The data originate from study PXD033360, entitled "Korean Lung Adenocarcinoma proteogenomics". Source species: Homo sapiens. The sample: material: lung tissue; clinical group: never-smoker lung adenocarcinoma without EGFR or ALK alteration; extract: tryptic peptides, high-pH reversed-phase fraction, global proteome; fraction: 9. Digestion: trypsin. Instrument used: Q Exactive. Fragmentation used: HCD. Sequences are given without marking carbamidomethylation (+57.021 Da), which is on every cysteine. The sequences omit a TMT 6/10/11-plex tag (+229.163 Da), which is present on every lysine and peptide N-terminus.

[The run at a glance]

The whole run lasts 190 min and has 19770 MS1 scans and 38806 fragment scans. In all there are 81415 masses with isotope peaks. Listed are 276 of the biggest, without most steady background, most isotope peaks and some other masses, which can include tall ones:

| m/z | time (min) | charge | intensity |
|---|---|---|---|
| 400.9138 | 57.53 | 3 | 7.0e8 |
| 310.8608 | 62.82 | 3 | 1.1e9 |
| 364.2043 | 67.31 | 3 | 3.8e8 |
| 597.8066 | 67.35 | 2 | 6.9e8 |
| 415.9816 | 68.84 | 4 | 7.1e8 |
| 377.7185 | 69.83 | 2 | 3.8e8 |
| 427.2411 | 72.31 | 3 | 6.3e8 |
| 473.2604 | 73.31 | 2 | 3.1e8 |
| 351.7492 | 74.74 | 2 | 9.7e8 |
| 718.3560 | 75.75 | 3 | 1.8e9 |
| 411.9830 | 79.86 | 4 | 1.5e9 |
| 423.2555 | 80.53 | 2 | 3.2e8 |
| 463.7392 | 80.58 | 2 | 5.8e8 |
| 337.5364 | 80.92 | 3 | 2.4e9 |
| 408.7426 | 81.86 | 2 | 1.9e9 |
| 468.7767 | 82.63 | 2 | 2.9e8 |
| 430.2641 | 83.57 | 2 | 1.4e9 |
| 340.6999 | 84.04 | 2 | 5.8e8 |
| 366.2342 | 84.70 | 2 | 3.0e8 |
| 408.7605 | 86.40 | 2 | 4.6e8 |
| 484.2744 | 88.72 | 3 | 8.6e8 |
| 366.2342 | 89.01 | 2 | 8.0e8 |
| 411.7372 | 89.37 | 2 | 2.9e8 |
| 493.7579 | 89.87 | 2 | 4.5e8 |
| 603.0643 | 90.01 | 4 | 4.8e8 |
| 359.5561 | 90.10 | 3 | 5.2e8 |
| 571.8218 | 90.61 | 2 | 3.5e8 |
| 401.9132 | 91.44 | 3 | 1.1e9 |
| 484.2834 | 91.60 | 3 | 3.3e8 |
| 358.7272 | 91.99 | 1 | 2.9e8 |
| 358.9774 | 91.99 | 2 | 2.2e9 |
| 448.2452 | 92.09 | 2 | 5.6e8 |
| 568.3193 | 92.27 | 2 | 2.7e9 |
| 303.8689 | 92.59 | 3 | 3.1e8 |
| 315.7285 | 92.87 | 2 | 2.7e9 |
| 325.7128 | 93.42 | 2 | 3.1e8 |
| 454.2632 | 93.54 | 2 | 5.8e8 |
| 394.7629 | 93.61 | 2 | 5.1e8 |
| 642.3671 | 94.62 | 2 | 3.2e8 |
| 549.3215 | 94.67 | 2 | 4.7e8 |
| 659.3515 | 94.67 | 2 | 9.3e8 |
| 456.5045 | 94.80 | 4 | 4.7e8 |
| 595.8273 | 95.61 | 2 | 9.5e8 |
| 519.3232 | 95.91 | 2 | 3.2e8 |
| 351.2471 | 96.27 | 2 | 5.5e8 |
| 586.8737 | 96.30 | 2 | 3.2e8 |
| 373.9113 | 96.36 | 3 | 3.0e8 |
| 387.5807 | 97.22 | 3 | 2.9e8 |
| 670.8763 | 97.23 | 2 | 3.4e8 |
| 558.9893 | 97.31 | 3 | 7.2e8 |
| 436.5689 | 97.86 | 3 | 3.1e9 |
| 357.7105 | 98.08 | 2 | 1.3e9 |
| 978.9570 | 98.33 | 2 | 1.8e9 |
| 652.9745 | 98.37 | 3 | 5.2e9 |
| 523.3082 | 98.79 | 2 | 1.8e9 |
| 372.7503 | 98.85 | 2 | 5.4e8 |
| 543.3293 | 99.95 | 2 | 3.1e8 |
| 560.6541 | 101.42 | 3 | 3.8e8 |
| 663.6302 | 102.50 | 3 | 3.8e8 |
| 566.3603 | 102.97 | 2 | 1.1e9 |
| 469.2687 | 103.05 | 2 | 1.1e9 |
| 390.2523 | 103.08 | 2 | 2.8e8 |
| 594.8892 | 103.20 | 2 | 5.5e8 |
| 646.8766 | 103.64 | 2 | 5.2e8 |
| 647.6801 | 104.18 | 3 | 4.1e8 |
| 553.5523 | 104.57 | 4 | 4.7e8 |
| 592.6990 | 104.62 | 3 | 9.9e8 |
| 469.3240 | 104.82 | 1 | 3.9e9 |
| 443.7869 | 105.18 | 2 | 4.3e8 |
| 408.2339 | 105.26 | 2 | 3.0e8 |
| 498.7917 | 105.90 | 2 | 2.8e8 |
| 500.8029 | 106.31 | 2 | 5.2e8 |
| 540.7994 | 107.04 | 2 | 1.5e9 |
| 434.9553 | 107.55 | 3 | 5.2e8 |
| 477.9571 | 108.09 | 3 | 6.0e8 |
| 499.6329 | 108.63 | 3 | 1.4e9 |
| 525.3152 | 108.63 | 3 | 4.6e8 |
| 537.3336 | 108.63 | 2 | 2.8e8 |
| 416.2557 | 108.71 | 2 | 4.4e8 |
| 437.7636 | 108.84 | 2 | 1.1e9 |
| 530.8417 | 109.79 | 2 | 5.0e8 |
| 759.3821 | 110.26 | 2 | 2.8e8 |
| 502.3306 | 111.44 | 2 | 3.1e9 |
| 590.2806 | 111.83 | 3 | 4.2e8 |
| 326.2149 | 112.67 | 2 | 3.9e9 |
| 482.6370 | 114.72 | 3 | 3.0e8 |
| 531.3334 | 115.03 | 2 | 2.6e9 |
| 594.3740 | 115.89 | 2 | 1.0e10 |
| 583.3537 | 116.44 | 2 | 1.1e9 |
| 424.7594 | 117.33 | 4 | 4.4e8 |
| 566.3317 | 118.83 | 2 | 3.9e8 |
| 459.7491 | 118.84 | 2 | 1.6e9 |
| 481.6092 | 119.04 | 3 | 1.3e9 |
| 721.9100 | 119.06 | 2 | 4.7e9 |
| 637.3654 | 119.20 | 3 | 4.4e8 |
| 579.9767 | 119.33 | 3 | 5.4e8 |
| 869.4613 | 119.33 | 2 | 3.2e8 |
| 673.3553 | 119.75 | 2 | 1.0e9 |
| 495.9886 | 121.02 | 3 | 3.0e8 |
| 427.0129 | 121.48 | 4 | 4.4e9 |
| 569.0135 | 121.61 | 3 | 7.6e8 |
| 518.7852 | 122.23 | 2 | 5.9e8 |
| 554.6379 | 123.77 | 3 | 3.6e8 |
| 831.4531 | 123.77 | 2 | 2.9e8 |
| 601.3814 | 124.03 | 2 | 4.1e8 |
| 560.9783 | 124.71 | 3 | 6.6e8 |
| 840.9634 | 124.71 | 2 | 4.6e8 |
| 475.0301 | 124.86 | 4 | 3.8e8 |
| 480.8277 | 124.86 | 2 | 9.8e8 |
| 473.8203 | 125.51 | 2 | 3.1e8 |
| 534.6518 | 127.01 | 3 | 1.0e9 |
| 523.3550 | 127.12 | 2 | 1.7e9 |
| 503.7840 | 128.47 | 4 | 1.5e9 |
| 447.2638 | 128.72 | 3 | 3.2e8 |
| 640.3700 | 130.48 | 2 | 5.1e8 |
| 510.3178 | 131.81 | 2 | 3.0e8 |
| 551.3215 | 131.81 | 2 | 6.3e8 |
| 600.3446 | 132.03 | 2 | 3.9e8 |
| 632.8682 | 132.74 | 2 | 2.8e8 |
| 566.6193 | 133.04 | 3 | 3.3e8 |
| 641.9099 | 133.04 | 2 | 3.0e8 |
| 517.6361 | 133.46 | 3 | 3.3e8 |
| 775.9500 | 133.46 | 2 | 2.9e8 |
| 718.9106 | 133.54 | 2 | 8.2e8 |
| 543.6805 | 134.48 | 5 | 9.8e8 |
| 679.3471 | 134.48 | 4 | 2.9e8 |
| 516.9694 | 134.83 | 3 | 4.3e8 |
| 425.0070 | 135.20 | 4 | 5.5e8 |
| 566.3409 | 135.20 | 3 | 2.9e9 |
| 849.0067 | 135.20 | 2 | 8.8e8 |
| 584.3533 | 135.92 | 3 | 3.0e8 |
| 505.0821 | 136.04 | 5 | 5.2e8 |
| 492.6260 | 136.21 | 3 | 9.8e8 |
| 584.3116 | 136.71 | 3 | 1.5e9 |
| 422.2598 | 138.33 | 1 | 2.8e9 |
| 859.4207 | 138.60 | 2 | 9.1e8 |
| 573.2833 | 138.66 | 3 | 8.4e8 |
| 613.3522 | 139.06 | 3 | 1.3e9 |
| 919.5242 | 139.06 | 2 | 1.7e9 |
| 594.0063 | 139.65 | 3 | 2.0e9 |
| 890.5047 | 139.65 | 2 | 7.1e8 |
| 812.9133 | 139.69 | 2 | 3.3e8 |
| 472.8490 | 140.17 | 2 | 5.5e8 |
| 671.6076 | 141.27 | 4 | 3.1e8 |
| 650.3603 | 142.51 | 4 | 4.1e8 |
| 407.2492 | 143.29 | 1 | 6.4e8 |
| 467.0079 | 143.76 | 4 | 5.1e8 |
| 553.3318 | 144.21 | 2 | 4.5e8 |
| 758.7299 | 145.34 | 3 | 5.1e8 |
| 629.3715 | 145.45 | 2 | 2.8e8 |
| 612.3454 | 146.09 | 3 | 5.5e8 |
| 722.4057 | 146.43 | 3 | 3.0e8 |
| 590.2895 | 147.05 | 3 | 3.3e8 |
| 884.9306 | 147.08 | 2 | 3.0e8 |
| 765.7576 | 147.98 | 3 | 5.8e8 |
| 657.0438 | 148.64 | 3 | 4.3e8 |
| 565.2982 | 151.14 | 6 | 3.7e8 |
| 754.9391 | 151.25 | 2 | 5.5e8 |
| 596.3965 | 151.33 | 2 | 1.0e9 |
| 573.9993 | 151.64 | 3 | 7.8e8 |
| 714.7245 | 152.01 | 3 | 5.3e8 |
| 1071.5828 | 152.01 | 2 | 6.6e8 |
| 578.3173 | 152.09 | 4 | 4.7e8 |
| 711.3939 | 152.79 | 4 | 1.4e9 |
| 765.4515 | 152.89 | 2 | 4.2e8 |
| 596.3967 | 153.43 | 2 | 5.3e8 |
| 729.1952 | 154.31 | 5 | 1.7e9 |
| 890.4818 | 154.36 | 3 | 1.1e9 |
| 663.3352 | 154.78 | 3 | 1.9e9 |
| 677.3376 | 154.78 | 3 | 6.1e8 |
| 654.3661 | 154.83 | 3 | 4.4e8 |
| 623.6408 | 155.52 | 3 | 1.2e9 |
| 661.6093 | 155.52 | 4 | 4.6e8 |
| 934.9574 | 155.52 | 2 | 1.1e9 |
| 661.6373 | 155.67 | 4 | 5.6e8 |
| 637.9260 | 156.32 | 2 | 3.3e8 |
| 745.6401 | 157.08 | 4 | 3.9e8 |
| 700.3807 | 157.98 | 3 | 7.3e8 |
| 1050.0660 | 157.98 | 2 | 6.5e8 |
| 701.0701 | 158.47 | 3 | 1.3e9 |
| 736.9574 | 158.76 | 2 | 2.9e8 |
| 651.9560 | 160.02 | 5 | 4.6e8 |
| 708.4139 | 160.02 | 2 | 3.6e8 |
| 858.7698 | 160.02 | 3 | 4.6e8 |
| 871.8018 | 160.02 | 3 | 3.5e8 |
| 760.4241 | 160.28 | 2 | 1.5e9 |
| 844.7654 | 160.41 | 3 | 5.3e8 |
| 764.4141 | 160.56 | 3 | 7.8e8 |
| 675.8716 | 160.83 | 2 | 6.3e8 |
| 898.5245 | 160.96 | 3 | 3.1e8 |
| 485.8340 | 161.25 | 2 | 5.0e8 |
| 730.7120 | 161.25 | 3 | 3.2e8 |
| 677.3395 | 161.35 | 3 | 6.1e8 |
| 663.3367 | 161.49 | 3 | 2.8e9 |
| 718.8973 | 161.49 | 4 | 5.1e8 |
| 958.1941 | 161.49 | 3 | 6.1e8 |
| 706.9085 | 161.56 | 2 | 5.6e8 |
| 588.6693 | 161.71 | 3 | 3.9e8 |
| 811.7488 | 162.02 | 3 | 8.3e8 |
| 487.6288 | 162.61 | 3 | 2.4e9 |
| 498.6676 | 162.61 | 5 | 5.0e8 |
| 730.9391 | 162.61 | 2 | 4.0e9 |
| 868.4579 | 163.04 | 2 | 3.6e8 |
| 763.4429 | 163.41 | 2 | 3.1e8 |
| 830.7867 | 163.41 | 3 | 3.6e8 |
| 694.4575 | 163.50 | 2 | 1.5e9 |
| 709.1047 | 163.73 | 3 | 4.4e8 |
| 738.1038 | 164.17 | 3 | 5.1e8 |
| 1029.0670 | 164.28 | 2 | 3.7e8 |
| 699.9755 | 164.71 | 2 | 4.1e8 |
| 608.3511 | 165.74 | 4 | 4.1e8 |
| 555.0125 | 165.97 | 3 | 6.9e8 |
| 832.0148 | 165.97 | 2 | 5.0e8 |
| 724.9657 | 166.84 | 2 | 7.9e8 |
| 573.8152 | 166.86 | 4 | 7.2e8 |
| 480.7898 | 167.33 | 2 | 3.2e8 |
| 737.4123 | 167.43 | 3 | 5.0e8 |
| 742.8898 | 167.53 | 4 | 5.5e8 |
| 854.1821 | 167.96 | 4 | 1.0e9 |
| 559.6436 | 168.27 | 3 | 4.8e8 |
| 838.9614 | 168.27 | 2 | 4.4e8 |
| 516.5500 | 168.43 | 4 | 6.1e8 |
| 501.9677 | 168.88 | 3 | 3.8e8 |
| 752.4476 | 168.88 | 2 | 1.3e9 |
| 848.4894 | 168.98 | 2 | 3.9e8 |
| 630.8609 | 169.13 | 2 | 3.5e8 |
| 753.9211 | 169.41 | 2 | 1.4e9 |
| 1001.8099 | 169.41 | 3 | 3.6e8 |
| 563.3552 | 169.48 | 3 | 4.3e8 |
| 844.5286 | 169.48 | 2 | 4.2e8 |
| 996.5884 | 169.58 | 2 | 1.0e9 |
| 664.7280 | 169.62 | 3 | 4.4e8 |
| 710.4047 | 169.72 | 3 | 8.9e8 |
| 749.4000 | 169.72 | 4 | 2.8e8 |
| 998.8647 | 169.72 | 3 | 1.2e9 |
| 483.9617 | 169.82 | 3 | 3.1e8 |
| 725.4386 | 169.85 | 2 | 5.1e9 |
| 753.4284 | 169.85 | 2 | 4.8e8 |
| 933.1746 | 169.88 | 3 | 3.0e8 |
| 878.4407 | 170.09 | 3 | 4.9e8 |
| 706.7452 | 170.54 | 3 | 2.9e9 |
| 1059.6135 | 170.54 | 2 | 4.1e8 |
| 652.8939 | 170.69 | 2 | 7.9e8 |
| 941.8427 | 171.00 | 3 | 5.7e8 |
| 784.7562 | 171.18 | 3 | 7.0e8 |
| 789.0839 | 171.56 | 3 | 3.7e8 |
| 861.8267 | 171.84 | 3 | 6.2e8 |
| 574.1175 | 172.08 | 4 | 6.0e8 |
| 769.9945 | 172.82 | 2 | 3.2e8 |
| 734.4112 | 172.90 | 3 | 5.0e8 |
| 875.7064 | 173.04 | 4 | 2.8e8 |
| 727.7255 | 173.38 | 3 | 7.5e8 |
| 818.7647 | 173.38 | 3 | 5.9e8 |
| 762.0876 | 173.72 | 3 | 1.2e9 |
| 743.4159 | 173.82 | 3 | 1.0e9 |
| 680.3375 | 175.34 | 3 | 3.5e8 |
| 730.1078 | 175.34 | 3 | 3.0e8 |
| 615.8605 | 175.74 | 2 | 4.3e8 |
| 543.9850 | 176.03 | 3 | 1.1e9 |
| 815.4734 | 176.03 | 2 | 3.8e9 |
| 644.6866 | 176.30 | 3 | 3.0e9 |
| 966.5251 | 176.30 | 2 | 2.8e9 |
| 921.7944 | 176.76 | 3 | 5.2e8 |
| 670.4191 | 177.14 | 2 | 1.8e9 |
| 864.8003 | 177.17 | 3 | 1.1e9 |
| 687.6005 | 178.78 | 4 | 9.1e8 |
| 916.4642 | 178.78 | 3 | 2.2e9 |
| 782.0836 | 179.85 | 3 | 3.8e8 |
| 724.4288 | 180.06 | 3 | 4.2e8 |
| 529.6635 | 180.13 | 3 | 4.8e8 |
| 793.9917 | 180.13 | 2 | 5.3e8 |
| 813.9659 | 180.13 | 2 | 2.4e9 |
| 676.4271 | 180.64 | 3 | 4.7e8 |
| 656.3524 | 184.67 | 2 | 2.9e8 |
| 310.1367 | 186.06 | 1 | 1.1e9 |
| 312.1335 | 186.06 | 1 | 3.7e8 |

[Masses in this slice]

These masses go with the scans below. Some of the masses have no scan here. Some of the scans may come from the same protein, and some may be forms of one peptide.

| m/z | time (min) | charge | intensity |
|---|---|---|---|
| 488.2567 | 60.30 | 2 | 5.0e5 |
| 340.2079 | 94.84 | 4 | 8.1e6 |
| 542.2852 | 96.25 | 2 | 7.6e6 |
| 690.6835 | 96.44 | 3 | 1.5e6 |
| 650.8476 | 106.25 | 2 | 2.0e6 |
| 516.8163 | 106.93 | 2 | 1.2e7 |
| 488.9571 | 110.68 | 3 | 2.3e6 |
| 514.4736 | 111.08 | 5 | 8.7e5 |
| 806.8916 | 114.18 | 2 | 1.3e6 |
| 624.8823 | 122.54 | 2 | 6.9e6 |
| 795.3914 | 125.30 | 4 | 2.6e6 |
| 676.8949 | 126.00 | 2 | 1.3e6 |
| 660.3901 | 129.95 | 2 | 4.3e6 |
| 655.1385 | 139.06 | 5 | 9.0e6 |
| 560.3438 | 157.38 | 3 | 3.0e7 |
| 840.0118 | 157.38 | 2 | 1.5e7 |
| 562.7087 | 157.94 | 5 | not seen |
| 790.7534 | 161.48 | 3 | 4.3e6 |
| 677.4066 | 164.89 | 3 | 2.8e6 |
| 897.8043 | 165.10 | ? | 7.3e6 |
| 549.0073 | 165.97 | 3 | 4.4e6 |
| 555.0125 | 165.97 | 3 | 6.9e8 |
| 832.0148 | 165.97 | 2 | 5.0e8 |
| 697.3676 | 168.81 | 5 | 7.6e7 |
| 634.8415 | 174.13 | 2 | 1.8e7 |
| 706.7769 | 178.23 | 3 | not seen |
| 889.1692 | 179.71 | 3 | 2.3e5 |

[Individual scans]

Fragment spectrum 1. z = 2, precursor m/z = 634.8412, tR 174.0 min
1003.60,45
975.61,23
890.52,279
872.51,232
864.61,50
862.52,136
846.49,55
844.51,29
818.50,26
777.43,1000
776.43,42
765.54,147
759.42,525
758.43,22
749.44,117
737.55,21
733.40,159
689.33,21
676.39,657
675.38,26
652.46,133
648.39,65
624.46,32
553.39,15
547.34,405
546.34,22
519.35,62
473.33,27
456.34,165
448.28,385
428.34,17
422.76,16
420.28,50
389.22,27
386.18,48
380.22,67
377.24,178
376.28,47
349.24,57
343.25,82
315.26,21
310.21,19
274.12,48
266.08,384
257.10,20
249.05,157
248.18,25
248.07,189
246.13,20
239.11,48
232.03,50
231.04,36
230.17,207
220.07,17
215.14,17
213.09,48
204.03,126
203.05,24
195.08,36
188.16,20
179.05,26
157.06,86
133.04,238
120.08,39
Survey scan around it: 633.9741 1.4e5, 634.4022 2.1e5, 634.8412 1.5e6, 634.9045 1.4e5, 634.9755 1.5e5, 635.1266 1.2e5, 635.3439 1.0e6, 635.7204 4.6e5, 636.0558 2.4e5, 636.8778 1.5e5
Rank 1: FAVETLICS, probability 0.99
From: Integral membrane protein 2B (ITM2B, Q9Y287)
Identified fragments:
777.43  b5
676.39  b4
759.42  b5-H2O
547.34  b3
448.28  b2
266.08  y2
890.52  b6
133.04  imm. C(cam)
872.51  b6-H2O
230.17  cleaved tag
248.07  y2-H2O
377.24  b1
862.52  a6
749.44  a5
648.39  a4
519.35  a3
349.24  a1
420.28  a2
274.12  internal-IC
1003.60  b7
120.08  imm. F
975.61  a7
246.13  internal-IC-CO
215.14  internal-TL

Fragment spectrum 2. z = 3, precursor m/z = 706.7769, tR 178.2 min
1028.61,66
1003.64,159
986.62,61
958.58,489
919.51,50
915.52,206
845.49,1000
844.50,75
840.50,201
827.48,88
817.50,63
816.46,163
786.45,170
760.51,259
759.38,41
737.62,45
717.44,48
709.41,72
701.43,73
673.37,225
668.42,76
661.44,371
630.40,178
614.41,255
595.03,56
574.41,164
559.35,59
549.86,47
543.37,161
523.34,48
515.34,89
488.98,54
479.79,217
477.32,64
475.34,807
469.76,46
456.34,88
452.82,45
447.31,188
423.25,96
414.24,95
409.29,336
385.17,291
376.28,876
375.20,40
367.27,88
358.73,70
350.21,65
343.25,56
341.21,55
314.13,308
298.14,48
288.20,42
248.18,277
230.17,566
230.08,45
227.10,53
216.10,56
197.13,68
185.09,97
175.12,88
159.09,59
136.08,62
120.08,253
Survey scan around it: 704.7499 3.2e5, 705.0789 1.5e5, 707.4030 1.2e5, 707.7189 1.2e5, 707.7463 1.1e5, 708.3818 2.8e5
Rank 1: LLSSSQIITSVVSVVK, probability 0.99
From: PMS1 protein homolog 1 (PMS1, P54277)
Identified fragments:
845.49  b6
376.28  y1
475.34  y2
230.17  cleaved tag
958.58  b7
661.44  y4
760.51  y5
630.40  b4
574.41  y3
543.37  b3
456.34  b2
827.48  b6-H2O
817.50  a6
343.25  b1
216.10  internal-SQ
717.44  b5

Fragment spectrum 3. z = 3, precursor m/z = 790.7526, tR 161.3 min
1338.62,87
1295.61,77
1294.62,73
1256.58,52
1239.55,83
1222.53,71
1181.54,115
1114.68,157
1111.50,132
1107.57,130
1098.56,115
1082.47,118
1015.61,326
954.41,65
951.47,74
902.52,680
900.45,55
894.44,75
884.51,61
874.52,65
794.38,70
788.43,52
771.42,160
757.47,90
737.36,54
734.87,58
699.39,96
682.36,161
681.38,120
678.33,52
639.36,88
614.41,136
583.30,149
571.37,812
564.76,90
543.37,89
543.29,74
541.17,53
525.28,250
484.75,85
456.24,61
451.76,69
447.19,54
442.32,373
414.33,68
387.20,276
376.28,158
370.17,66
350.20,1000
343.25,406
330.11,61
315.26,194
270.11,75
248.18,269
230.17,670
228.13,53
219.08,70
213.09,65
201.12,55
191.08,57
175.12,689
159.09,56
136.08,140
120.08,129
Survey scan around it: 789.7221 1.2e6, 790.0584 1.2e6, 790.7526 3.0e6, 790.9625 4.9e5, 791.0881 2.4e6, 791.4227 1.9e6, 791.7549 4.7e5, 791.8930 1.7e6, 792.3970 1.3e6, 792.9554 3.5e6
Rank 1: LVEW(diox)IIVQCGPDVGRPDR, probability 0.90
From: Transgelin (TAGLN, Q01995)
Identified fragments:
350.20  y6 2+
571.37  b3
175.12  y1
902.52  b5
230.17  cleaved tag
343.25  b1
442.32  b2
1015.61  b6
387.20  y3
525.28  internal-PDVGR
315.26  a1
682.36  y6-NH3
771.42  b4-H2O
1114.68  b7
583.30  y5-NH3
1111.50  y10-NH3
681.38  y6-H2O
1098.56  b17 2+
699.39  y6
564.76  y10 2+
543.37  a3
1338.62  y12-NH3
484.75  y9 2+
1239.55  y11-NH3
270.11  internal-GPD
894.44  y8-NH3
951.47  y9-NH3
414.33  a2
370.17  y3-NH3
213.09  internal-PD
874.52  a5
884.51  b5-H2O
456.24  y8 2+
734.87  y13 2+
159.09  imm. W
900.45  y15 2+
447.19  internal-VEW(diox)
228.13  internal-VQ
678.33  y12 2+
1256.58  y11

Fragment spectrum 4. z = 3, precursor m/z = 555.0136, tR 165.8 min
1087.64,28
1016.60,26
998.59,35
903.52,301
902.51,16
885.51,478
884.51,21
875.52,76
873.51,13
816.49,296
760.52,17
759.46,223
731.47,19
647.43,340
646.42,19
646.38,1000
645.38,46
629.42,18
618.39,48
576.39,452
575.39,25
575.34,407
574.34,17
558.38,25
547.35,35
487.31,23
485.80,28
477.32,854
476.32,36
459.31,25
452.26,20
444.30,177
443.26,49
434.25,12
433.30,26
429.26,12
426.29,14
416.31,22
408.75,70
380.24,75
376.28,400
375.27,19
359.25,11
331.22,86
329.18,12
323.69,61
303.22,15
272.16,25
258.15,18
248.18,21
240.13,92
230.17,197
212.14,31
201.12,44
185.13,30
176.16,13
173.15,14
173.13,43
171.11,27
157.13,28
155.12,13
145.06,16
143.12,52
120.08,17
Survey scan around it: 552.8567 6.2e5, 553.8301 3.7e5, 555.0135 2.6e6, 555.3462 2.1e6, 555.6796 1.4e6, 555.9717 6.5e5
Rank 1: TLMALGSLAVTK, probability 0.99
From: Transgelin (TAGLN, Q01995)
Identified fragments:
646.38  b4
477.32  y2
885.51  b7-H2O
576.39  y3
575.34  b3
376.28  y1
647.43  y4
903.52  b7
816.49  b6
759.46  b5
230.17  cleaved tag
444.30  b2
240.13  internal-LGS-H2O
331.22  b1
875.52  a7
143.12  internal-LG-CO
618.39  a4
201.12  internal-SL
173.13  internal-SL-CO
998.59  b8-H2O
547.35  a3
185.13  internal-AL
1087.64  b9
157.13  internal-AL-CO
171.11  internal-LG
1016.60  b8
558.38  y3-H2O
459.31  y2-H2O
272.16  internal-SLA
416.31  a2
731.47  a5
629.42  y4-H2O
258.15  internal-LGS
760.52  y5
145.06  internal-GS
303.22  a1
426.29  b2-H2O
329.18  internal-ALGS
359.25  y1-NH3

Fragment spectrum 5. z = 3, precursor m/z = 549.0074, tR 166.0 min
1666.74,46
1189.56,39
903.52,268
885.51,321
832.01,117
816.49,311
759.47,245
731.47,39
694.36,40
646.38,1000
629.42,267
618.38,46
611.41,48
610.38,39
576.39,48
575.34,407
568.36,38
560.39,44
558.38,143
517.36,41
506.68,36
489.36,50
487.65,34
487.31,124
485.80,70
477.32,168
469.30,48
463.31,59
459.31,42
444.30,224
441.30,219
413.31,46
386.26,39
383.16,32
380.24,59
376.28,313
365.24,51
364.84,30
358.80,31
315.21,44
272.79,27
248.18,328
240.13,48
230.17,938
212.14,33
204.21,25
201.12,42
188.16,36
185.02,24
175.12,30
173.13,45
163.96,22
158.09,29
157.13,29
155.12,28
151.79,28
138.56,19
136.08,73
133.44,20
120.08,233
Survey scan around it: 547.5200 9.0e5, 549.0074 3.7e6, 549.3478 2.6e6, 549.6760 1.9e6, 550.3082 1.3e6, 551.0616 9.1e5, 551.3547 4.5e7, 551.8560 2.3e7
Rank 1: no reliable match

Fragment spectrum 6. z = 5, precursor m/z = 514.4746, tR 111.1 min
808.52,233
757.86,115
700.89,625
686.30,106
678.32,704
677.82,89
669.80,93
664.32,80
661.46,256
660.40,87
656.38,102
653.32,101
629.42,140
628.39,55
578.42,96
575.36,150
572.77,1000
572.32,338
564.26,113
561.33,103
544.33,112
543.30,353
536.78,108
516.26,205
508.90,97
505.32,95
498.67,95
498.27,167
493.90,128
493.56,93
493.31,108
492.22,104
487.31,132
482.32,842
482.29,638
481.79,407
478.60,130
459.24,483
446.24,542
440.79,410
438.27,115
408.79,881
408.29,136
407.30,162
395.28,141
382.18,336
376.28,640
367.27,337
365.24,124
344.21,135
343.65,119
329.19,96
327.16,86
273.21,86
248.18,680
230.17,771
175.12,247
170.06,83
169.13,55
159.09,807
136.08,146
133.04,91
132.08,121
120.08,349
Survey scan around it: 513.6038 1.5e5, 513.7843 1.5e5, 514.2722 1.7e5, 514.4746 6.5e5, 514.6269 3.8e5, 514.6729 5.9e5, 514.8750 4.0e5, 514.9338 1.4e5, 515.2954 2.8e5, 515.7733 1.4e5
Rank 1: NDGHYRGDPNWFM(ox)KK, probability 0.99
From: Transgelin (TAGLN, Q01995)
Identified fragments:
572.77  b8 2+
408.79  y3-CH4SO 2+
159.09  imm. W
230.17  cleaved tag
678.32  b10 2+
376.28  y1
459.24  b2
440.79  y3 2+
120.08  imm. F
367.27  y2 2+
382.18  b8 3+
516.26  b3
136.08  imm. Y
344.21  b1
564.26  b8-NH3 2+
492.22  internal-YRGD
653.32  b4
669.80  b10-NH3 2+
327.16  b4 2+

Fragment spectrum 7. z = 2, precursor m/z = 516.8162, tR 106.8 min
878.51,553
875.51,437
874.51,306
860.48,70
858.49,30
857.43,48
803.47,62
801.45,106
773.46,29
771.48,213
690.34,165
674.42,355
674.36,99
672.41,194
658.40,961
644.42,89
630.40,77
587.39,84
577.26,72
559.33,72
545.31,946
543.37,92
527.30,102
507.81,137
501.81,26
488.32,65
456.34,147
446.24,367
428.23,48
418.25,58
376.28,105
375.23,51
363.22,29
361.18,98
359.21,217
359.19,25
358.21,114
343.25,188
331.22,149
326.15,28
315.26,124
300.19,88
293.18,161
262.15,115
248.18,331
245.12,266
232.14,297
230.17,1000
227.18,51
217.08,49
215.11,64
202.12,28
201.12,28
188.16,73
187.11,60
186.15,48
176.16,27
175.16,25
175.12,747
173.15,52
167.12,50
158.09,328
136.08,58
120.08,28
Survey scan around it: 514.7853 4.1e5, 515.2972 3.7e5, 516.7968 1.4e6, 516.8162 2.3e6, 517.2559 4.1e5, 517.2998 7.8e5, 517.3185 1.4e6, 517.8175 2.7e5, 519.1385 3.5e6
Rank 1: ESVIISR, probability 0.99
From: E3 ubiquitin-protein ligase TRIM22 (TRIM22, Q8IYM9)
Identified fragments:
230.17  cleaved tag
658.40  b4
545.31  b3
175.12  y1
446.24  b2
674.42  y6
158.09  y1-NH3
245.12  y2-NH3
359.21  b1
771.48  b5
331.22  a1
507.81  prec-H2O 2+
262.15  y2
358.21  y3-NH3
527.30  b3-H2O
300.19  internal-SVI
587.39  y5
630.40  a4
488.32  y4
187.11  internal-SV
418.25  a2
375.23  y3
227.18  internal-II
428.23  b2-H2O
201.12  internal-IS
Likely interfering peptide: ILSEEGR, charge 2, m/z 516.80; its peaks: y2 232.14, y3 361.18, b2 456.34, b3 543.37, y5 577.26, b4 672.41, y6 690.34, b5 801.45

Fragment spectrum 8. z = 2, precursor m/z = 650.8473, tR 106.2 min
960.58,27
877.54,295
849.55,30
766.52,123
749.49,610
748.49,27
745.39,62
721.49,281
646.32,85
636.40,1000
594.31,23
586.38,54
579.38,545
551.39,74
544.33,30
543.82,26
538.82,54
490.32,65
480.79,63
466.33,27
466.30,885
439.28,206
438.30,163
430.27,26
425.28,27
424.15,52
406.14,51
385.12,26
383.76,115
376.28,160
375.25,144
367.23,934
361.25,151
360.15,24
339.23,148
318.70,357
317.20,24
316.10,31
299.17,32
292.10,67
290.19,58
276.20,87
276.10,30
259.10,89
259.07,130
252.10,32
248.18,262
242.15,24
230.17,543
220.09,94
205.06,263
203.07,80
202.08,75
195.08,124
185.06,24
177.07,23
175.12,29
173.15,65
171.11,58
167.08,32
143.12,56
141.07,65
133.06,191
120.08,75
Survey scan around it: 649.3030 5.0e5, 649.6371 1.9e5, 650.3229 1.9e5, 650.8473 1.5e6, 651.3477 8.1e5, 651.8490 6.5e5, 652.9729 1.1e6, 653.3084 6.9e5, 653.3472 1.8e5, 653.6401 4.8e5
Rank 1: HVIGLQM(ox)GSN, probability 0.99
From: Transgelin (TAGLN, Q01995)
Identified fragments:
636.40  b4
367.23  b1
466.30  b2
749.49  b5
579.38  b3
230.17  cleaved tag
877.54  b6
721.49  a5
205.06  internal-M(ox)G
439.28  b6 2+
133.06  y1
438.30  a2
339.23  a1
375.25  b5 2+
220.09  y2
259.10  y3-H2O
203.07  y2-NH3
202.08  y2-H2O
551.39  a3
292.10  internal-M(ox)GS
171.11  internal-IG
143.12  internal-IG-CO
424.15  y4
406.14  y4-H2O
299.17  internal-GLQ
276.10  internal-QM(ox)
849.55  a6
960.58  b7-CH4SO
430.27  b6-H2O 2+
360.15  y4-CH4SO
242.15  internal-LQ
177.07  internal-M(ox)G-CO

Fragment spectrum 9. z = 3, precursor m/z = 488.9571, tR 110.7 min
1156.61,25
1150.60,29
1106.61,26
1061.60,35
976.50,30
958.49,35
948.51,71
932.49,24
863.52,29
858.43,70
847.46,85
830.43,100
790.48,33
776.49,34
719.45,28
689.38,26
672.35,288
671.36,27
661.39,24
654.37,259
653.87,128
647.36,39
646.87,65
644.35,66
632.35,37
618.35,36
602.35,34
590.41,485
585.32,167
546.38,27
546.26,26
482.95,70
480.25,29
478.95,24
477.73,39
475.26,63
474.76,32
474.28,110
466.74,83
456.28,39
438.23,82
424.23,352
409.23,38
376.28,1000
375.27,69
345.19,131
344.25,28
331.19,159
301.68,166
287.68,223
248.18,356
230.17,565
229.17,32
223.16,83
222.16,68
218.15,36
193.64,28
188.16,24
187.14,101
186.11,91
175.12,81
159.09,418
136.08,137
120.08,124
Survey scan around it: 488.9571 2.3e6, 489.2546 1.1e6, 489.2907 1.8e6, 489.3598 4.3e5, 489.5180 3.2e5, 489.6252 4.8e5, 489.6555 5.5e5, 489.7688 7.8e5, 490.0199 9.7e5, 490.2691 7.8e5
Rank 1: RSESWTLK, probability 0.99
From: E3 ubiquitin-protein ligase TRIM22 (TRIM22, Q8IYM9)
Identified fragments:
376.28  y1
230.17  cleaved tag
590.41  y3
159.09  imm. W
672.35  b4-NH3
585.32  b3-NH3
301.68  b3 2+
345.19  b4 2+
438.23  b5 2+
948.51  a6
482.95  prec-H2O 3+
858.43  b5-NH3
456.28  b2-NH3
958.49  b6-H2O
602.35  b3
776.49  y4
976.50  b6
863.52  y5
193.64  b1 2+
671.36  b4-H2O
689.38  b4
661.39  a4

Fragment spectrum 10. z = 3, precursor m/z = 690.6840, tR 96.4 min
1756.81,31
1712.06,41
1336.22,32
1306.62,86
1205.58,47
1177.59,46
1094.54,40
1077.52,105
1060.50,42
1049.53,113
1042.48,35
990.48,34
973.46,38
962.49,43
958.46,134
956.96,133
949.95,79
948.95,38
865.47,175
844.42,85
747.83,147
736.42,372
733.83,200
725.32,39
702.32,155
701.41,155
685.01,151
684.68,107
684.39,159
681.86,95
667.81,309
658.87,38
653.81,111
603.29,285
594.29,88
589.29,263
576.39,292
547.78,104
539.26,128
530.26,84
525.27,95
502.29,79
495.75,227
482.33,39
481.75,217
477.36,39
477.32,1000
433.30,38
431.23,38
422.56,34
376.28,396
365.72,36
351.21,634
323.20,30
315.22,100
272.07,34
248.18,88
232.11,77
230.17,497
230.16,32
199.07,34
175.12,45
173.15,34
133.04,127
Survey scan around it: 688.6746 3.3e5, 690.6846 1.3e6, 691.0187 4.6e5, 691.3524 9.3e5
Rank 1: LRSDCESQECVTK, probability 0.99
From: LanC-like protein 2 (LANCL2, Q9NS86)
Identified fragments:
477.32  y2
351.21  b4 2+
230.17  cleaved tag
376.28  y1
736.42  y4
667.81  b9 2+
576.39  y3
603.29  b8 2+
495.75  b6 2+
733.83  y10-H2O 2+
865.47  y5
684.39  b4-NH3
701.41  b4
685.01  prec-NH3 3+
747.83  b10 2+
539.26  b7 2+
133.04  imm. C(cam)
1049.53  a7
684.68  prec-H2O 3+
1077.52  b7
594.29  b8-H2O 2+
844.42  b5-NH3
530.26  b7-H2O 2+
1205.58  b8
1177.59  a8
962.49  a6
1060.50  b7-NH3
482.33  b2-NH3
431.23  b5 2+
973.46  b6-NH3
990.48  b6
230.16  y2-H2O 2+

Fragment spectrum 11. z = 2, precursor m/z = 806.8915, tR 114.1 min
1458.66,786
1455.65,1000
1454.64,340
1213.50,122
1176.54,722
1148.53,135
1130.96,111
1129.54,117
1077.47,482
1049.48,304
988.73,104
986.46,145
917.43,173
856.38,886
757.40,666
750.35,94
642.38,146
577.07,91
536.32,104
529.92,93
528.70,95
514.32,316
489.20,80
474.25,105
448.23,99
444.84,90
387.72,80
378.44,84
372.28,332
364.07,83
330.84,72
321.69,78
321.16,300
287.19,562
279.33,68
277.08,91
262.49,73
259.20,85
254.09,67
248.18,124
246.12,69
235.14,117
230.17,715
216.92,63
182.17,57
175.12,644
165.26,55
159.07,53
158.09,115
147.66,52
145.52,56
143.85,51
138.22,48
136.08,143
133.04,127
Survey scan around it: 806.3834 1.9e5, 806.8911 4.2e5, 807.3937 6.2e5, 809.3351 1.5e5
Rank 1: GLNQDCCVVYR, probability 0.99
From: Serine/threonine-protein kinase A-Raf (ARAF, P10398)
Identified fragments:
856.38  y6
1176.54  b8
230.17  cleaved tag
757.40  b5
175.12  y1
287.19  b1
1077.47  b7
372.28  a2
514.32  b3
321.16  y2-NH3
917.43  b6
642.38  b4
136.08  imm. Y
1148.53  a8
133.04  imm. C(cam)
1213.50  y9
158.09  y1-NH3
536.32  y4
259.20  a1

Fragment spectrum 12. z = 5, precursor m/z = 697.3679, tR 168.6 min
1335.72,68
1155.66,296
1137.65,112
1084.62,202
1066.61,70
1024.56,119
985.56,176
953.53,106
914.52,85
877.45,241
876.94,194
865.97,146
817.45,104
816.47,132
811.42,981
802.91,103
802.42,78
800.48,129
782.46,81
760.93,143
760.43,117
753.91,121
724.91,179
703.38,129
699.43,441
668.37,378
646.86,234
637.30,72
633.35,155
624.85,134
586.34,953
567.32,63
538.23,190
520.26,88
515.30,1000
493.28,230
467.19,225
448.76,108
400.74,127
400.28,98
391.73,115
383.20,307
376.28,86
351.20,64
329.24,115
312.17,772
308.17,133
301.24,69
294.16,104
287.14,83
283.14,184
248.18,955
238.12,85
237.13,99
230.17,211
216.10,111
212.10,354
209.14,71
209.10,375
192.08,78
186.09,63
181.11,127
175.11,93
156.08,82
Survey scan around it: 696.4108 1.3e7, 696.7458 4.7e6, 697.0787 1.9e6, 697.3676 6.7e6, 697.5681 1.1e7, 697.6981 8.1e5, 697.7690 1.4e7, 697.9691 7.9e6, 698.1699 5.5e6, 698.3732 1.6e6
Rank 1: VADALTNAVAHVDDMPNALSALS(fo)DLHAHK, probability 0.65; alternatively VADALTNAVAHVDDMPNALS(fo)ALSDLHAHK, probability 0.15; alternatively something else, probability 0.20
Same sequence; the site is what is uncertain.
From: Hemoglobin subunit alpha (HBA1, P69905) (or a close relative), if the peptide is right
Identified fragments (first sequence):
515.30  b3
811.42  b14 2+
586.34  b4
699.43  b5
668.37  y10 2+
209.10  internal-AH
212.10  internal-PN
1155.66  b10
877.45  b15 2+ iso1
646.86  b11 2+
467.19  internal-HVDD
230.17  cleaved tag
1084.62  b9
876.94  b15 2+
283.14  internal-PNA
724.91  y11 2+
985.56  b8
865.97  y14 2+
760.93  y12 2+ iso1
624.85  y9 2+
308.17  internal-VAH
800.48  b6
181.11  internal-AH-CO
753.91  b13 2+
760.43  y12 2+
329.24  b1
1137.65  b10-H2O
216.10  internal-TN
817.45  y13 2+
802.91  b14-NH3 2+
237.13  internal-HV
400.28  b2
376.28  y1
914.52  b7
287.14  internal-TNA
782.46  b6-H2O
802.42  b14-H2O 2+
209.14  internal-HV-CO
1066.61  b9-H2O
301.24  a1
1335.72  y10
186.09  internal-NA

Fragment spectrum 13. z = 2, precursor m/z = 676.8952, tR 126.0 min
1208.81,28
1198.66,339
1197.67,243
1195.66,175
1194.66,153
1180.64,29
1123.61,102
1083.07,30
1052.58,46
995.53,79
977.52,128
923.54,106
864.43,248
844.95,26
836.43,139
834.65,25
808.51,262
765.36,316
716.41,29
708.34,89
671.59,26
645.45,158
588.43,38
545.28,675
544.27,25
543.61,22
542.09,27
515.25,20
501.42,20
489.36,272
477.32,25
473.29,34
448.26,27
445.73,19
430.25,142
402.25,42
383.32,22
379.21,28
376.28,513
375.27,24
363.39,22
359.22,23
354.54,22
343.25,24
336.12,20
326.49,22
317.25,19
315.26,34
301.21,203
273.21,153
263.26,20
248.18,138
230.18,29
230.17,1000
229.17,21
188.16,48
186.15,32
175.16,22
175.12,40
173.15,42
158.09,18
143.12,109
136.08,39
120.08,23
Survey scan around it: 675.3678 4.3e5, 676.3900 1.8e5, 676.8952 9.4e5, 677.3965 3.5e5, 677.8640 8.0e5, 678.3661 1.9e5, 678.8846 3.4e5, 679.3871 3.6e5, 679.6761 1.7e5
Rank 1: AEDYGVIK, probability 0.99
From: Transgelin (TAGLN, Q01995)
Identified fragments:
230.17  cleaved tag
545.28  b3
376.28  y1
765.36  b5
489.36  y2
808.51  y5
864.43  b6
301.21  b1
645.45  y4
273.21  a1
430.25  b2
836.43  a6
977.52  b7
923.54  y6
708.34  b4
1052.58  y7
402.25  a2
136.08  imm. Y
588.43  y3
336.12  internal-DYG

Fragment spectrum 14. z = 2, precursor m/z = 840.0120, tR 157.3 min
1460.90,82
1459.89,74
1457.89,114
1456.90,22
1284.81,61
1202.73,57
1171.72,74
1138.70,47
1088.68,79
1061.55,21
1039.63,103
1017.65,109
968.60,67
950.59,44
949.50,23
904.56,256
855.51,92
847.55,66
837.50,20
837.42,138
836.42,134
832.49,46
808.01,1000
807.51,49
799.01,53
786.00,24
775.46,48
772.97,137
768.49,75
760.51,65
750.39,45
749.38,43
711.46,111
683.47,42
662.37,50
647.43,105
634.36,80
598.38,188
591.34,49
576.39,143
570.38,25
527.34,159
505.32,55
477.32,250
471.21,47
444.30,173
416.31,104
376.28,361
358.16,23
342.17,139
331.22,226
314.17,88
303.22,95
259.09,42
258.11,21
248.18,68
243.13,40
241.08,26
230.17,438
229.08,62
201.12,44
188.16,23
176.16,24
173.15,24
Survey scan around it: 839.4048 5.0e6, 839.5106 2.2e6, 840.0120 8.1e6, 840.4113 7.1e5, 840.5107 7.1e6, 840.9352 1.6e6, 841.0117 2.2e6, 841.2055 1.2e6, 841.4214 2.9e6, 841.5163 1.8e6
Relative to scan 4, the neutral mass is about 15.99 Da heavier. Shared peaks include that scan's b1, b2, y1, y2, y3, y4 and y5. Shifted by that mass: scan 4's b3 to 591.34, b4 to 662.37, b5 to 775.46, b6 to 832.49.
Rank 1: TLM(ox)ALGSLAVTK, probability 0.99
From: Transgelin (TAGLN, Q01995)
Identified fragments:
808.01  prec-CH4SO 2+
230.17  cleaved tag
376.28  y1
904.56  y7
477.32  y2
331.22  b1
598.38  b4-CH4SO
444.30  b2
527.34  b3-CH4SO
576.39  y3
711.46  b5-CH4SO
1017.65  y8
647.43  y4
416.31  a2
1039.63  b9-CH4SO
303.22  a1
855.51  b7-CH4SO
1088.68  y9
768.49  b6-CH4SO
1171.72  y10-CH4SO
968.60  b8-CH4SO
847.55  y6
760.51  y5
1284.81  y11-CH4SO
662.37  b4
591.34  b3
775.46  b5
1138.70  b10-CH4SO
832.49  b6

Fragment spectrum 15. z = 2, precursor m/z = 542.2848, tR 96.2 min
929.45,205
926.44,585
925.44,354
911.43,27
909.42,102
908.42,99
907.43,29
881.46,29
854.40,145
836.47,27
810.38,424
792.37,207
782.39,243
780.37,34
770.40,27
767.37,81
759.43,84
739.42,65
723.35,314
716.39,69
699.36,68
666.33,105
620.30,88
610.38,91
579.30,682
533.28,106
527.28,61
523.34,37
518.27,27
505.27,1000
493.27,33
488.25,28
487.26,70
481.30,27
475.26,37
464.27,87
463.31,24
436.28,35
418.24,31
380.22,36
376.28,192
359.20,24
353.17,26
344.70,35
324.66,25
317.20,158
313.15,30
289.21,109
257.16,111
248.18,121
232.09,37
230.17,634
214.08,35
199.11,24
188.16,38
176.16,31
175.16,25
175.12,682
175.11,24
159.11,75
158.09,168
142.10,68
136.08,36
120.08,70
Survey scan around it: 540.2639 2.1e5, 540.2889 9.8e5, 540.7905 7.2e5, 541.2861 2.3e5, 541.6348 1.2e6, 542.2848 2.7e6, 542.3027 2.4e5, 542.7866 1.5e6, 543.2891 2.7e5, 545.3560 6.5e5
Rank 1: SFDSGSVR, probability 0.99
From: Interferon regulatory factor 6 (IRF6, O14896)
Identified fragments:
505.27  y5
175.12  y1
579.30  b3
230.17  cleaved tag
810.38  b6
723.35  b5
782.39  a6
792.37  b6-H2O
158.09  y1-NH3
317.20  b1
257.16  y2-NH3
289.21  a1
533.28  prec-H2O 2+
666.33  b4
620.30  y6
464.27  b2
767.37  y7
487.26  y5-H2O
120.08  imm. F
232.09  internal-SGS
436.28  a2
214.08  internal-SGS-H2O
418.24  y4
488.25  y5-NH3
Likely interfering peptide: RDTNAPESFK, charge 3, m/z 541.63; its peaks: y1 376.28, y2 523.34, y3 610.38, b4 716.39, y4 739.42, y5 836.47

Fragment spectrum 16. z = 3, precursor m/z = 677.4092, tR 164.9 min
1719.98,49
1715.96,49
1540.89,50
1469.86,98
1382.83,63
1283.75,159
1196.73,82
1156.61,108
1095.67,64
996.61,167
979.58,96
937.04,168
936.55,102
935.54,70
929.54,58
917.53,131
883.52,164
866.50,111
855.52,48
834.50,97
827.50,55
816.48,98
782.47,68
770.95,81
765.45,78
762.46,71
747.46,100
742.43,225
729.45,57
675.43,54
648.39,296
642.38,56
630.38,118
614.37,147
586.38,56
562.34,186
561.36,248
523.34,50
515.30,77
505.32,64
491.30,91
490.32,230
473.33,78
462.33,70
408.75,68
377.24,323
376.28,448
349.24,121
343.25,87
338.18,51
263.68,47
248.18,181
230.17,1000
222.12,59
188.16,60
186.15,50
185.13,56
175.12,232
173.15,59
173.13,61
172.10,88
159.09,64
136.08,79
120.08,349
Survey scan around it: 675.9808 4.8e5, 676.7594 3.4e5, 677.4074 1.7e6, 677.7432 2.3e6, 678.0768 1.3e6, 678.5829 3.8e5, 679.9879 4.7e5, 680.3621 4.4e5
Rank 1: FLASVSTVLTSKYR, probability 0.99
From: Hemoglobin subunit alpha (HBA1, P69905) (or a close relative)
Identified fragments:
230.17  cleaved tag
120.08  imm. F
377.24  b1
648.39  b4
561.36  b3
175.12  y1
490.32  b2
996.61  y6
883.52  y5
1283.75  y9
917.53  b7-H2O
349.24  a1
630.38  b4-H2O
866.50  y5-NH3
747.46  b5
816.48  b6-H2O
1469.86  y11
834.50  b6
979.58  y6-NH3
1196.73  y8
770.95  y12 2+
136.08  imm. Y
765.45  y4-NH3
462.33  a2
935.54  b7
782.47  y4
1095.67  y7
1382.83  y10
729.45  b5-H2O
185.13  internal-LA
642.38  y9 2+
827.50  y13 2+
338.18  y2
1540.89  y12

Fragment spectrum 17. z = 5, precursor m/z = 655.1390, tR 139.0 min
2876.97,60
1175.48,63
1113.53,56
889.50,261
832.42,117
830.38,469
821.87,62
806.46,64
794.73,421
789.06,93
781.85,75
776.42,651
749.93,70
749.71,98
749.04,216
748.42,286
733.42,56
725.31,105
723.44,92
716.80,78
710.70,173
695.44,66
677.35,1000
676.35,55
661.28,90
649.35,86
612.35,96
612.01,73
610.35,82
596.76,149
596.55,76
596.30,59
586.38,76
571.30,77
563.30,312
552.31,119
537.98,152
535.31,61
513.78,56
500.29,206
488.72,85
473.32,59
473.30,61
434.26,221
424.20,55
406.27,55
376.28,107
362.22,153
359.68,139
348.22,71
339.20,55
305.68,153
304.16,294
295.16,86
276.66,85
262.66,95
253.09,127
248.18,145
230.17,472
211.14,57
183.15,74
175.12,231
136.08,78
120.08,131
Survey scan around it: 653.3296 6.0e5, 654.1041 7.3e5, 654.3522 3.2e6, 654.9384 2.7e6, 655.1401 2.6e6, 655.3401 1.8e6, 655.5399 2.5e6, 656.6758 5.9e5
Rank 1: GFENVIHDKLPLQESEEEEREER isolated at M+1, probability 0.99
From: Nuclear autoantigen Sp-100 (SP100, P23497)
Identified fragments:
677.35  b4
776.42  b5
230.17  cleaved tag
830.38  y13 2+
794.73  y17 3+
563.30  b3
304.16  y2
748.42  a5
889.50  b6
175.12  y1
434.26  b2
749.04  y16 3+
500.29  b9 3+
710.70  y15 3+
537.98  b10 3+
596.76  y9 2+
359.68  y5 2+
120.08  imm. F
253.09  internal-HD
832.42  y18 3+
725.31  y11 2+
723.44  internal-IHDK
661.28  y10 2+
295.16  y4 2+
649.35  a4
488.72  y7 2+
610.35  internal-HDK
716.80  y11-NH3 2+
571.30  b8 2+
586.38  internal-DKL
781.85  y12 2+
183.15  internal-LP-CO
749.93  b9 2+
806.46  b10 2+
1175.48  y9-NH3
821.87  y13-NH3 2+
535.31  a3
211.14  internal-LP
513.78  b7 2+
424.20  y6 2+
339.20  internal-PLQ
406.27  a2

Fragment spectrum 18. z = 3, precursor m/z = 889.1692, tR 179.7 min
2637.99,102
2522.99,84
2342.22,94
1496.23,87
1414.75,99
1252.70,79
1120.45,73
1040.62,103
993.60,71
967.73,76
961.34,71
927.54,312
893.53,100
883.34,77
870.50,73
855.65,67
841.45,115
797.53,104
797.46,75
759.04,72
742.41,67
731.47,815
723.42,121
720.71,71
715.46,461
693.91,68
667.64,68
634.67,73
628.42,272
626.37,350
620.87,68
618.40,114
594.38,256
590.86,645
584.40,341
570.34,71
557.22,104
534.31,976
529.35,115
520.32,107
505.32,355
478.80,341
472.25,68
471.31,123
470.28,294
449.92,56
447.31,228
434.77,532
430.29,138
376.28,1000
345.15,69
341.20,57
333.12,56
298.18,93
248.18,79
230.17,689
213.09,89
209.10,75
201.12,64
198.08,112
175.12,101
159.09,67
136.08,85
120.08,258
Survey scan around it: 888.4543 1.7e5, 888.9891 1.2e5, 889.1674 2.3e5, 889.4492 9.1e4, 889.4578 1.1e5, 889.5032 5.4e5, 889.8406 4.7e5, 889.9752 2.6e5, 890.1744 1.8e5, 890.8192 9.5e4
Rank 1: GLALFHAQLAYCVVQFLEK, probability 0.99
From: Serine/threonine-protein phosphatase 2A 56 kDa regulatory subunit alpha isoform (PPP2R5A, Q15172)
Identified fragments:
376.28  y1
534.31  b8 2+
731.47  b5
230.17  cleaved tag
590.86  b9 2+
434.77  b6 2+
505.32  y2
626.37  b10 2+
584.40  b4
470.28  b7 2+
120.08  imm. F
471.31  b3
618.40  y3
893.53  y5
1414.75  y9
136.08  imm. Y
209.10  internal-HA

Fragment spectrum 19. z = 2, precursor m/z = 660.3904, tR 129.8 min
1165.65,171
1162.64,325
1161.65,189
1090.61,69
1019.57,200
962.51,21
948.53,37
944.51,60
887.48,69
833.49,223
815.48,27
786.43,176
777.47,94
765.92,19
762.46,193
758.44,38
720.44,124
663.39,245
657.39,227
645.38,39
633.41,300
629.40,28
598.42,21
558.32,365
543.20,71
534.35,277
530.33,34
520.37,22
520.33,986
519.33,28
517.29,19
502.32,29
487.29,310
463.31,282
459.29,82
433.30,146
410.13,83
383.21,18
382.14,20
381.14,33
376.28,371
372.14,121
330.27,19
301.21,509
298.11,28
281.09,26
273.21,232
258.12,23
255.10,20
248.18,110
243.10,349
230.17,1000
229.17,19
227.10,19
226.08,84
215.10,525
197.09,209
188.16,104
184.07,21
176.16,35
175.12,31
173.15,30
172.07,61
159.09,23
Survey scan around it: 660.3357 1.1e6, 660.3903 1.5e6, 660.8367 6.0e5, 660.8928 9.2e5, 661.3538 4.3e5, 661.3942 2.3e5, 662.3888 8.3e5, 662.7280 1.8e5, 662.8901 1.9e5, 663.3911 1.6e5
Rank 1: AWAVETGK, probability 0.99
From: Interferon regulatory factor 6 (IRF6, O14896)
Identified fragments:
230.17  cleaved tag
301.21  b1
376.28  y1
558.32  b3
487.29  b2
534.35  y3
663.39  y4
273.21  a1
657.39  b4
833.49  y6
1019.57  y7
762.46  y5
786.43  b5
433.30  y2
459.29  a2
887.48  b6
944.51  b7
645.38  y4-H2O
758.44  a5
530.33  a3
629.40  a4
815.48  y6-H2O
159.09  imm. W

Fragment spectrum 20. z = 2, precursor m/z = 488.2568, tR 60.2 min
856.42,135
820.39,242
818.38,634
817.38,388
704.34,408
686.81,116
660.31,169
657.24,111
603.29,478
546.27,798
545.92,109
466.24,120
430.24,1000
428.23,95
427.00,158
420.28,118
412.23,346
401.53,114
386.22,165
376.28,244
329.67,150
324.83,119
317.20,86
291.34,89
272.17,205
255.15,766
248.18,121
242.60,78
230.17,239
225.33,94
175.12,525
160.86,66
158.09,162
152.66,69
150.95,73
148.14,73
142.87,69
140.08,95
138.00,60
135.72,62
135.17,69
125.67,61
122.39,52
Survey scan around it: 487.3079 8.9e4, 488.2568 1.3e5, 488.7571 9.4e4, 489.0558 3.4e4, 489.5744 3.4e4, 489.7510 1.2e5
Rank 1: GGSDGTPR, probability 0.90
From: Serine/threonine-protein kinase A-Raf (ARAF, P10398)
Identified fragments:
430.24  y4
546.27  b4
255.15  y2-NH3
175.12  y1
603.29  b5
704.34  b6
412.23  y4-H2O
230.17  cleaved tag
272.17  y2
158.09  y1-NH3

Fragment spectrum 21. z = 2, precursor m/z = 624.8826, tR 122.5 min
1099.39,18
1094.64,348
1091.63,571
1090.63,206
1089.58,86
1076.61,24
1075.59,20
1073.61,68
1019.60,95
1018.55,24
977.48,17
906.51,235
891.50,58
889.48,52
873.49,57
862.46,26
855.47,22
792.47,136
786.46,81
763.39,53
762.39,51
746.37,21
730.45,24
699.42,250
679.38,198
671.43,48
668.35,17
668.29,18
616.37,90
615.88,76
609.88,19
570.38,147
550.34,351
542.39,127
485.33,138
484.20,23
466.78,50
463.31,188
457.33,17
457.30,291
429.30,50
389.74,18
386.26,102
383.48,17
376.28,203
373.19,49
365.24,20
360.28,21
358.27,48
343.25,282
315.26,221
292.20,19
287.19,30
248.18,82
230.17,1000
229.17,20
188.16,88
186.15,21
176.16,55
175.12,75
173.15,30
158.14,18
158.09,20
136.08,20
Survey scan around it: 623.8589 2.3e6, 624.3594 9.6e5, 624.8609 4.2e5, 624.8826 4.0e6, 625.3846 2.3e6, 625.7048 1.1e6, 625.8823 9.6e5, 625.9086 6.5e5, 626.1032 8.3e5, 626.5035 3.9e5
Rank 1: LNLESSK, probability 0.99
From: Golgin subfamily A member 5 (GOLGA5, Q8TBA6)
Identified fragments:
230.17  cleaved tag
550.34  y3
457.30  b2
343.25  b1
699.42  b4
906.51  y6
315.26  a1
376.28  y1
679.38  y4
463.31  y2
570.38  b3
792.47  y5
542.39  a3
616.37  prec-NH3 2+
786.46  b5
615.88  prec-H2O 2+
873.49  b6
889.48  y6-NH3
429.30  a2
358.27  y1-H2O
671.43  a4
855.47  b6-H2O

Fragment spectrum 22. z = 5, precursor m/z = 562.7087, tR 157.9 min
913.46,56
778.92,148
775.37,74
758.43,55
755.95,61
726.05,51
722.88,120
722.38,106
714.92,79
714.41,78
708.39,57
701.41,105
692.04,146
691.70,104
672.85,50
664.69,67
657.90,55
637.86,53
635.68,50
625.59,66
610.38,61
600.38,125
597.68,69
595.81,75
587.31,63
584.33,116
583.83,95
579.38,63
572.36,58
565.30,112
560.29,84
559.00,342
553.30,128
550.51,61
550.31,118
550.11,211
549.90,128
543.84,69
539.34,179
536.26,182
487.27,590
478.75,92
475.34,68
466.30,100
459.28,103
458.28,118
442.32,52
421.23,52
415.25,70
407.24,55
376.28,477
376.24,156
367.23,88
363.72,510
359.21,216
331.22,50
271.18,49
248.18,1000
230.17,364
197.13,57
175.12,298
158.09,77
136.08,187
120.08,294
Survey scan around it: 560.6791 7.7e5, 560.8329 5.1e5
Rank 1: LVHWCHGAPGVIHMLMQAYK isolated at M+3, probability 0.90
From: LanC-like protein 2 (LANCL2, Q9NS86)
Identified fragments:
376.28  y1
230.17  cleaved tag
136.08  imm. Y
539.34  y2
778.92  b12 2+
722.88  b11 2+ iso1
565.30  b13 3+
722.38  b11 2+
560.29  b7 2+
595.81  b8 2+
579.38  b3
610.38  y3
442.32  b2
672.85  b10 2+

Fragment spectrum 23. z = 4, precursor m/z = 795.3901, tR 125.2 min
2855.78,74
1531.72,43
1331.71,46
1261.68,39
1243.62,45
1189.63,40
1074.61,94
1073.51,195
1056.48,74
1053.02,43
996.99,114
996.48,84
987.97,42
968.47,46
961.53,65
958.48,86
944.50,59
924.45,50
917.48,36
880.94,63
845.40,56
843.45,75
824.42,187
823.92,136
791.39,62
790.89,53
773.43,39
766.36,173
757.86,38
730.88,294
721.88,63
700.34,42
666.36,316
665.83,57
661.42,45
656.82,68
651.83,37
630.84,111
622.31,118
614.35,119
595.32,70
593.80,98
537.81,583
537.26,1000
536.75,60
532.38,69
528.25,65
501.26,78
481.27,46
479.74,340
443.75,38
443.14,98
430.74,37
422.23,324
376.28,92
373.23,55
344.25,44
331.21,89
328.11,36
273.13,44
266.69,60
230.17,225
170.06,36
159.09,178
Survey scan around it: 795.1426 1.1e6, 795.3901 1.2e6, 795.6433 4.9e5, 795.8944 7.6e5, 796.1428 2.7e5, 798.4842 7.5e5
Rank 1: RSASPDDDLGSSNWEAADLGNEERK isolated at M+1, probability 0.99
From: Small acidic protein (SMAP, O00193)
Identified fragments:
537.26  b8 2+
537.81  y7 2+
479.74  b7 2+
422.23  b6 2+
666.36  y10 2+
730.88  y11 2+
230.17  cleaved tag
1073.51  b8
824.42  y12 2+ iso1
159.09  imm. W
766.36  b13 2+
823.92  y12 2+
614.35  b4-NH3
622.31  b10 2+
996.99  y16 2+ iso1
630.84  y9 2+
443.14  internal-PDDD
593.80  b9 2+
1074.61  y7
376.28  y1
331.21  y3 2+
958.48  b7
996.48  y16 2+
843.45  b6
1056.48  b8-NH3
595.32  y8 2+
532.38  y2
656.82  b11-H2O 2+
961.53  y6
528.25  b8-H2O 2+
880.94  y13 2+
721.88  y11-H2O 2+
266.69  y2 2+
944.50  y6-NH3
665.83  b11 2+
790.89  prec-NH3 4+
924.45  y14 2+
481.27  y6 2+
1331.71  y10
661.42  y3
1243.62  b10
1531.72  b13
1053.02  y17 2+
987.97  y16-NH3 2+
700.34  b12-H2O 2+
1189.63  y8
773.43  y4-NH3
757.86  b13-NH3 2+
443.75  y5-H2O 2+
328.11  internal-PDD

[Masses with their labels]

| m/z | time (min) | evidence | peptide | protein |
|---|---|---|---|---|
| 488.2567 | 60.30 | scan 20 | GGSDGTPR | ARAF |
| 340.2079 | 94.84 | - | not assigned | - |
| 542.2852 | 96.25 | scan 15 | SFDSGSVR | IRF6 |
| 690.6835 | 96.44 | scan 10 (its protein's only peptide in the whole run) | LRSDCESQECVTK | LANCL2 (rests on one peptide) |
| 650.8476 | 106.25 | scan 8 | HVIGLQM(ox)GSN | TAGLN |
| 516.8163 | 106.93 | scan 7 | ESVIISR | TRIM22 |
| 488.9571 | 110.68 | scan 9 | RSESWTLK | TRIM22 |
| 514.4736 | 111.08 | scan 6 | NDGHYRGDPNWFM(ox)KK | TAGLN |
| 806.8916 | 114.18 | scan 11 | GLNQDCCVVYR | ARAF |
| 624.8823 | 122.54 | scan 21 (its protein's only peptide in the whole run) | LNLESSK | GOLGA5 (rests on one peptide) |
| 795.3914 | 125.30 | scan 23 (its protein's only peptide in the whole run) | RSASPDDDLGSSNWEAADLGNEERK isolated at M+1 | SMAP (rests on one peptide) |
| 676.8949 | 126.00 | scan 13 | AEDYGVIK | TAGLN |
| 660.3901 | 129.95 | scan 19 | AWAVETGK | IRF6 |
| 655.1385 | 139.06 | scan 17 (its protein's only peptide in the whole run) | GFENVIHDKLPLQESEEEEREER isolated at M+1 | SP100 (rests on one peptide) |
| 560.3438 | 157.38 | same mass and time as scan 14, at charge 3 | TLM(ox)ALGSLAVTK | TAGLN |
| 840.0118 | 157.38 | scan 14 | TLM(ox)ALGSLAVTK | TAGLN |
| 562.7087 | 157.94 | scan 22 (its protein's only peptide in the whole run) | LVHWCHGAPGVIHMLMQAYK isolated at M+3 | LANCL2 (rests on one peptide) |
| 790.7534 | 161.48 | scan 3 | LVEW(diox)IIVQCGPDVGRPDR | TAGLN |
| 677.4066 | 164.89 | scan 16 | FLASVSTVLTSKYR | HBA1 (or a close relative) |
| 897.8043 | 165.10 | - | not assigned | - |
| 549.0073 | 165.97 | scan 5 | not assigned | - |
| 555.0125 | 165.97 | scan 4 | TLMALGSLAVTK | TAGLN |
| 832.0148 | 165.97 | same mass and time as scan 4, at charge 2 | TLMALGSLAVTK | TAGLN |
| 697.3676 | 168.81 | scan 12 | VADALTNAVAHVDDMPNALSALS(fo)DLHAHK (uncertain) | HBA1 (or a close relative), if the peptide is right |
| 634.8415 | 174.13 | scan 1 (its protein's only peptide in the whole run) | FAVETLICS | ITM2B (rests on one peptide) |
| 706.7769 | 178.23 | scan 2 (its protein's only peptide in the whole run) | LLSSSQIITSVVSVVK | PMS1 (rests on one peptide) |
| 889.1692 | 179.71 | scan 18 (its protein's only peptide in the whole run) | GLALFHAQLAYCVVQFLEK | PPP2R5A (rests on one peptide) |

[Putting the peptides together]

- Scans 3, 4, 6, 8, 13 and 14: 5 peptides of Transgelin (TAGLN, Q01995). These scans cover residues 30-47, 101-108, 129-155 and 173-182 of its 201 residues.
- Scans 7 and 9: 2 peptides of E3 ubiquitin-protein ligase TRIM22 (TRIM22, Q8IYM9). These scans cover residues 45-51 and 258-265 of its 498 residues.
- Scans 10 and 22: 2 peptides of LanC-like protein 2 (LANCL2, Q9NS86). These scans cover residues 165-177 and 317-336 of its 450 residues.
- Scans 11 and 20: 2 peptides of Serine/threonine-protein kinase A-Raf (ARAF, P10398). These scans cover residues 53-63 and 248-255 of its 606 residues.
- Scans 15 and 19: 2 peptides of Interferon regulatory factor 6 (IRF6, O14896). These scans cover residues 59-66 and 413-420 of its 467 residues.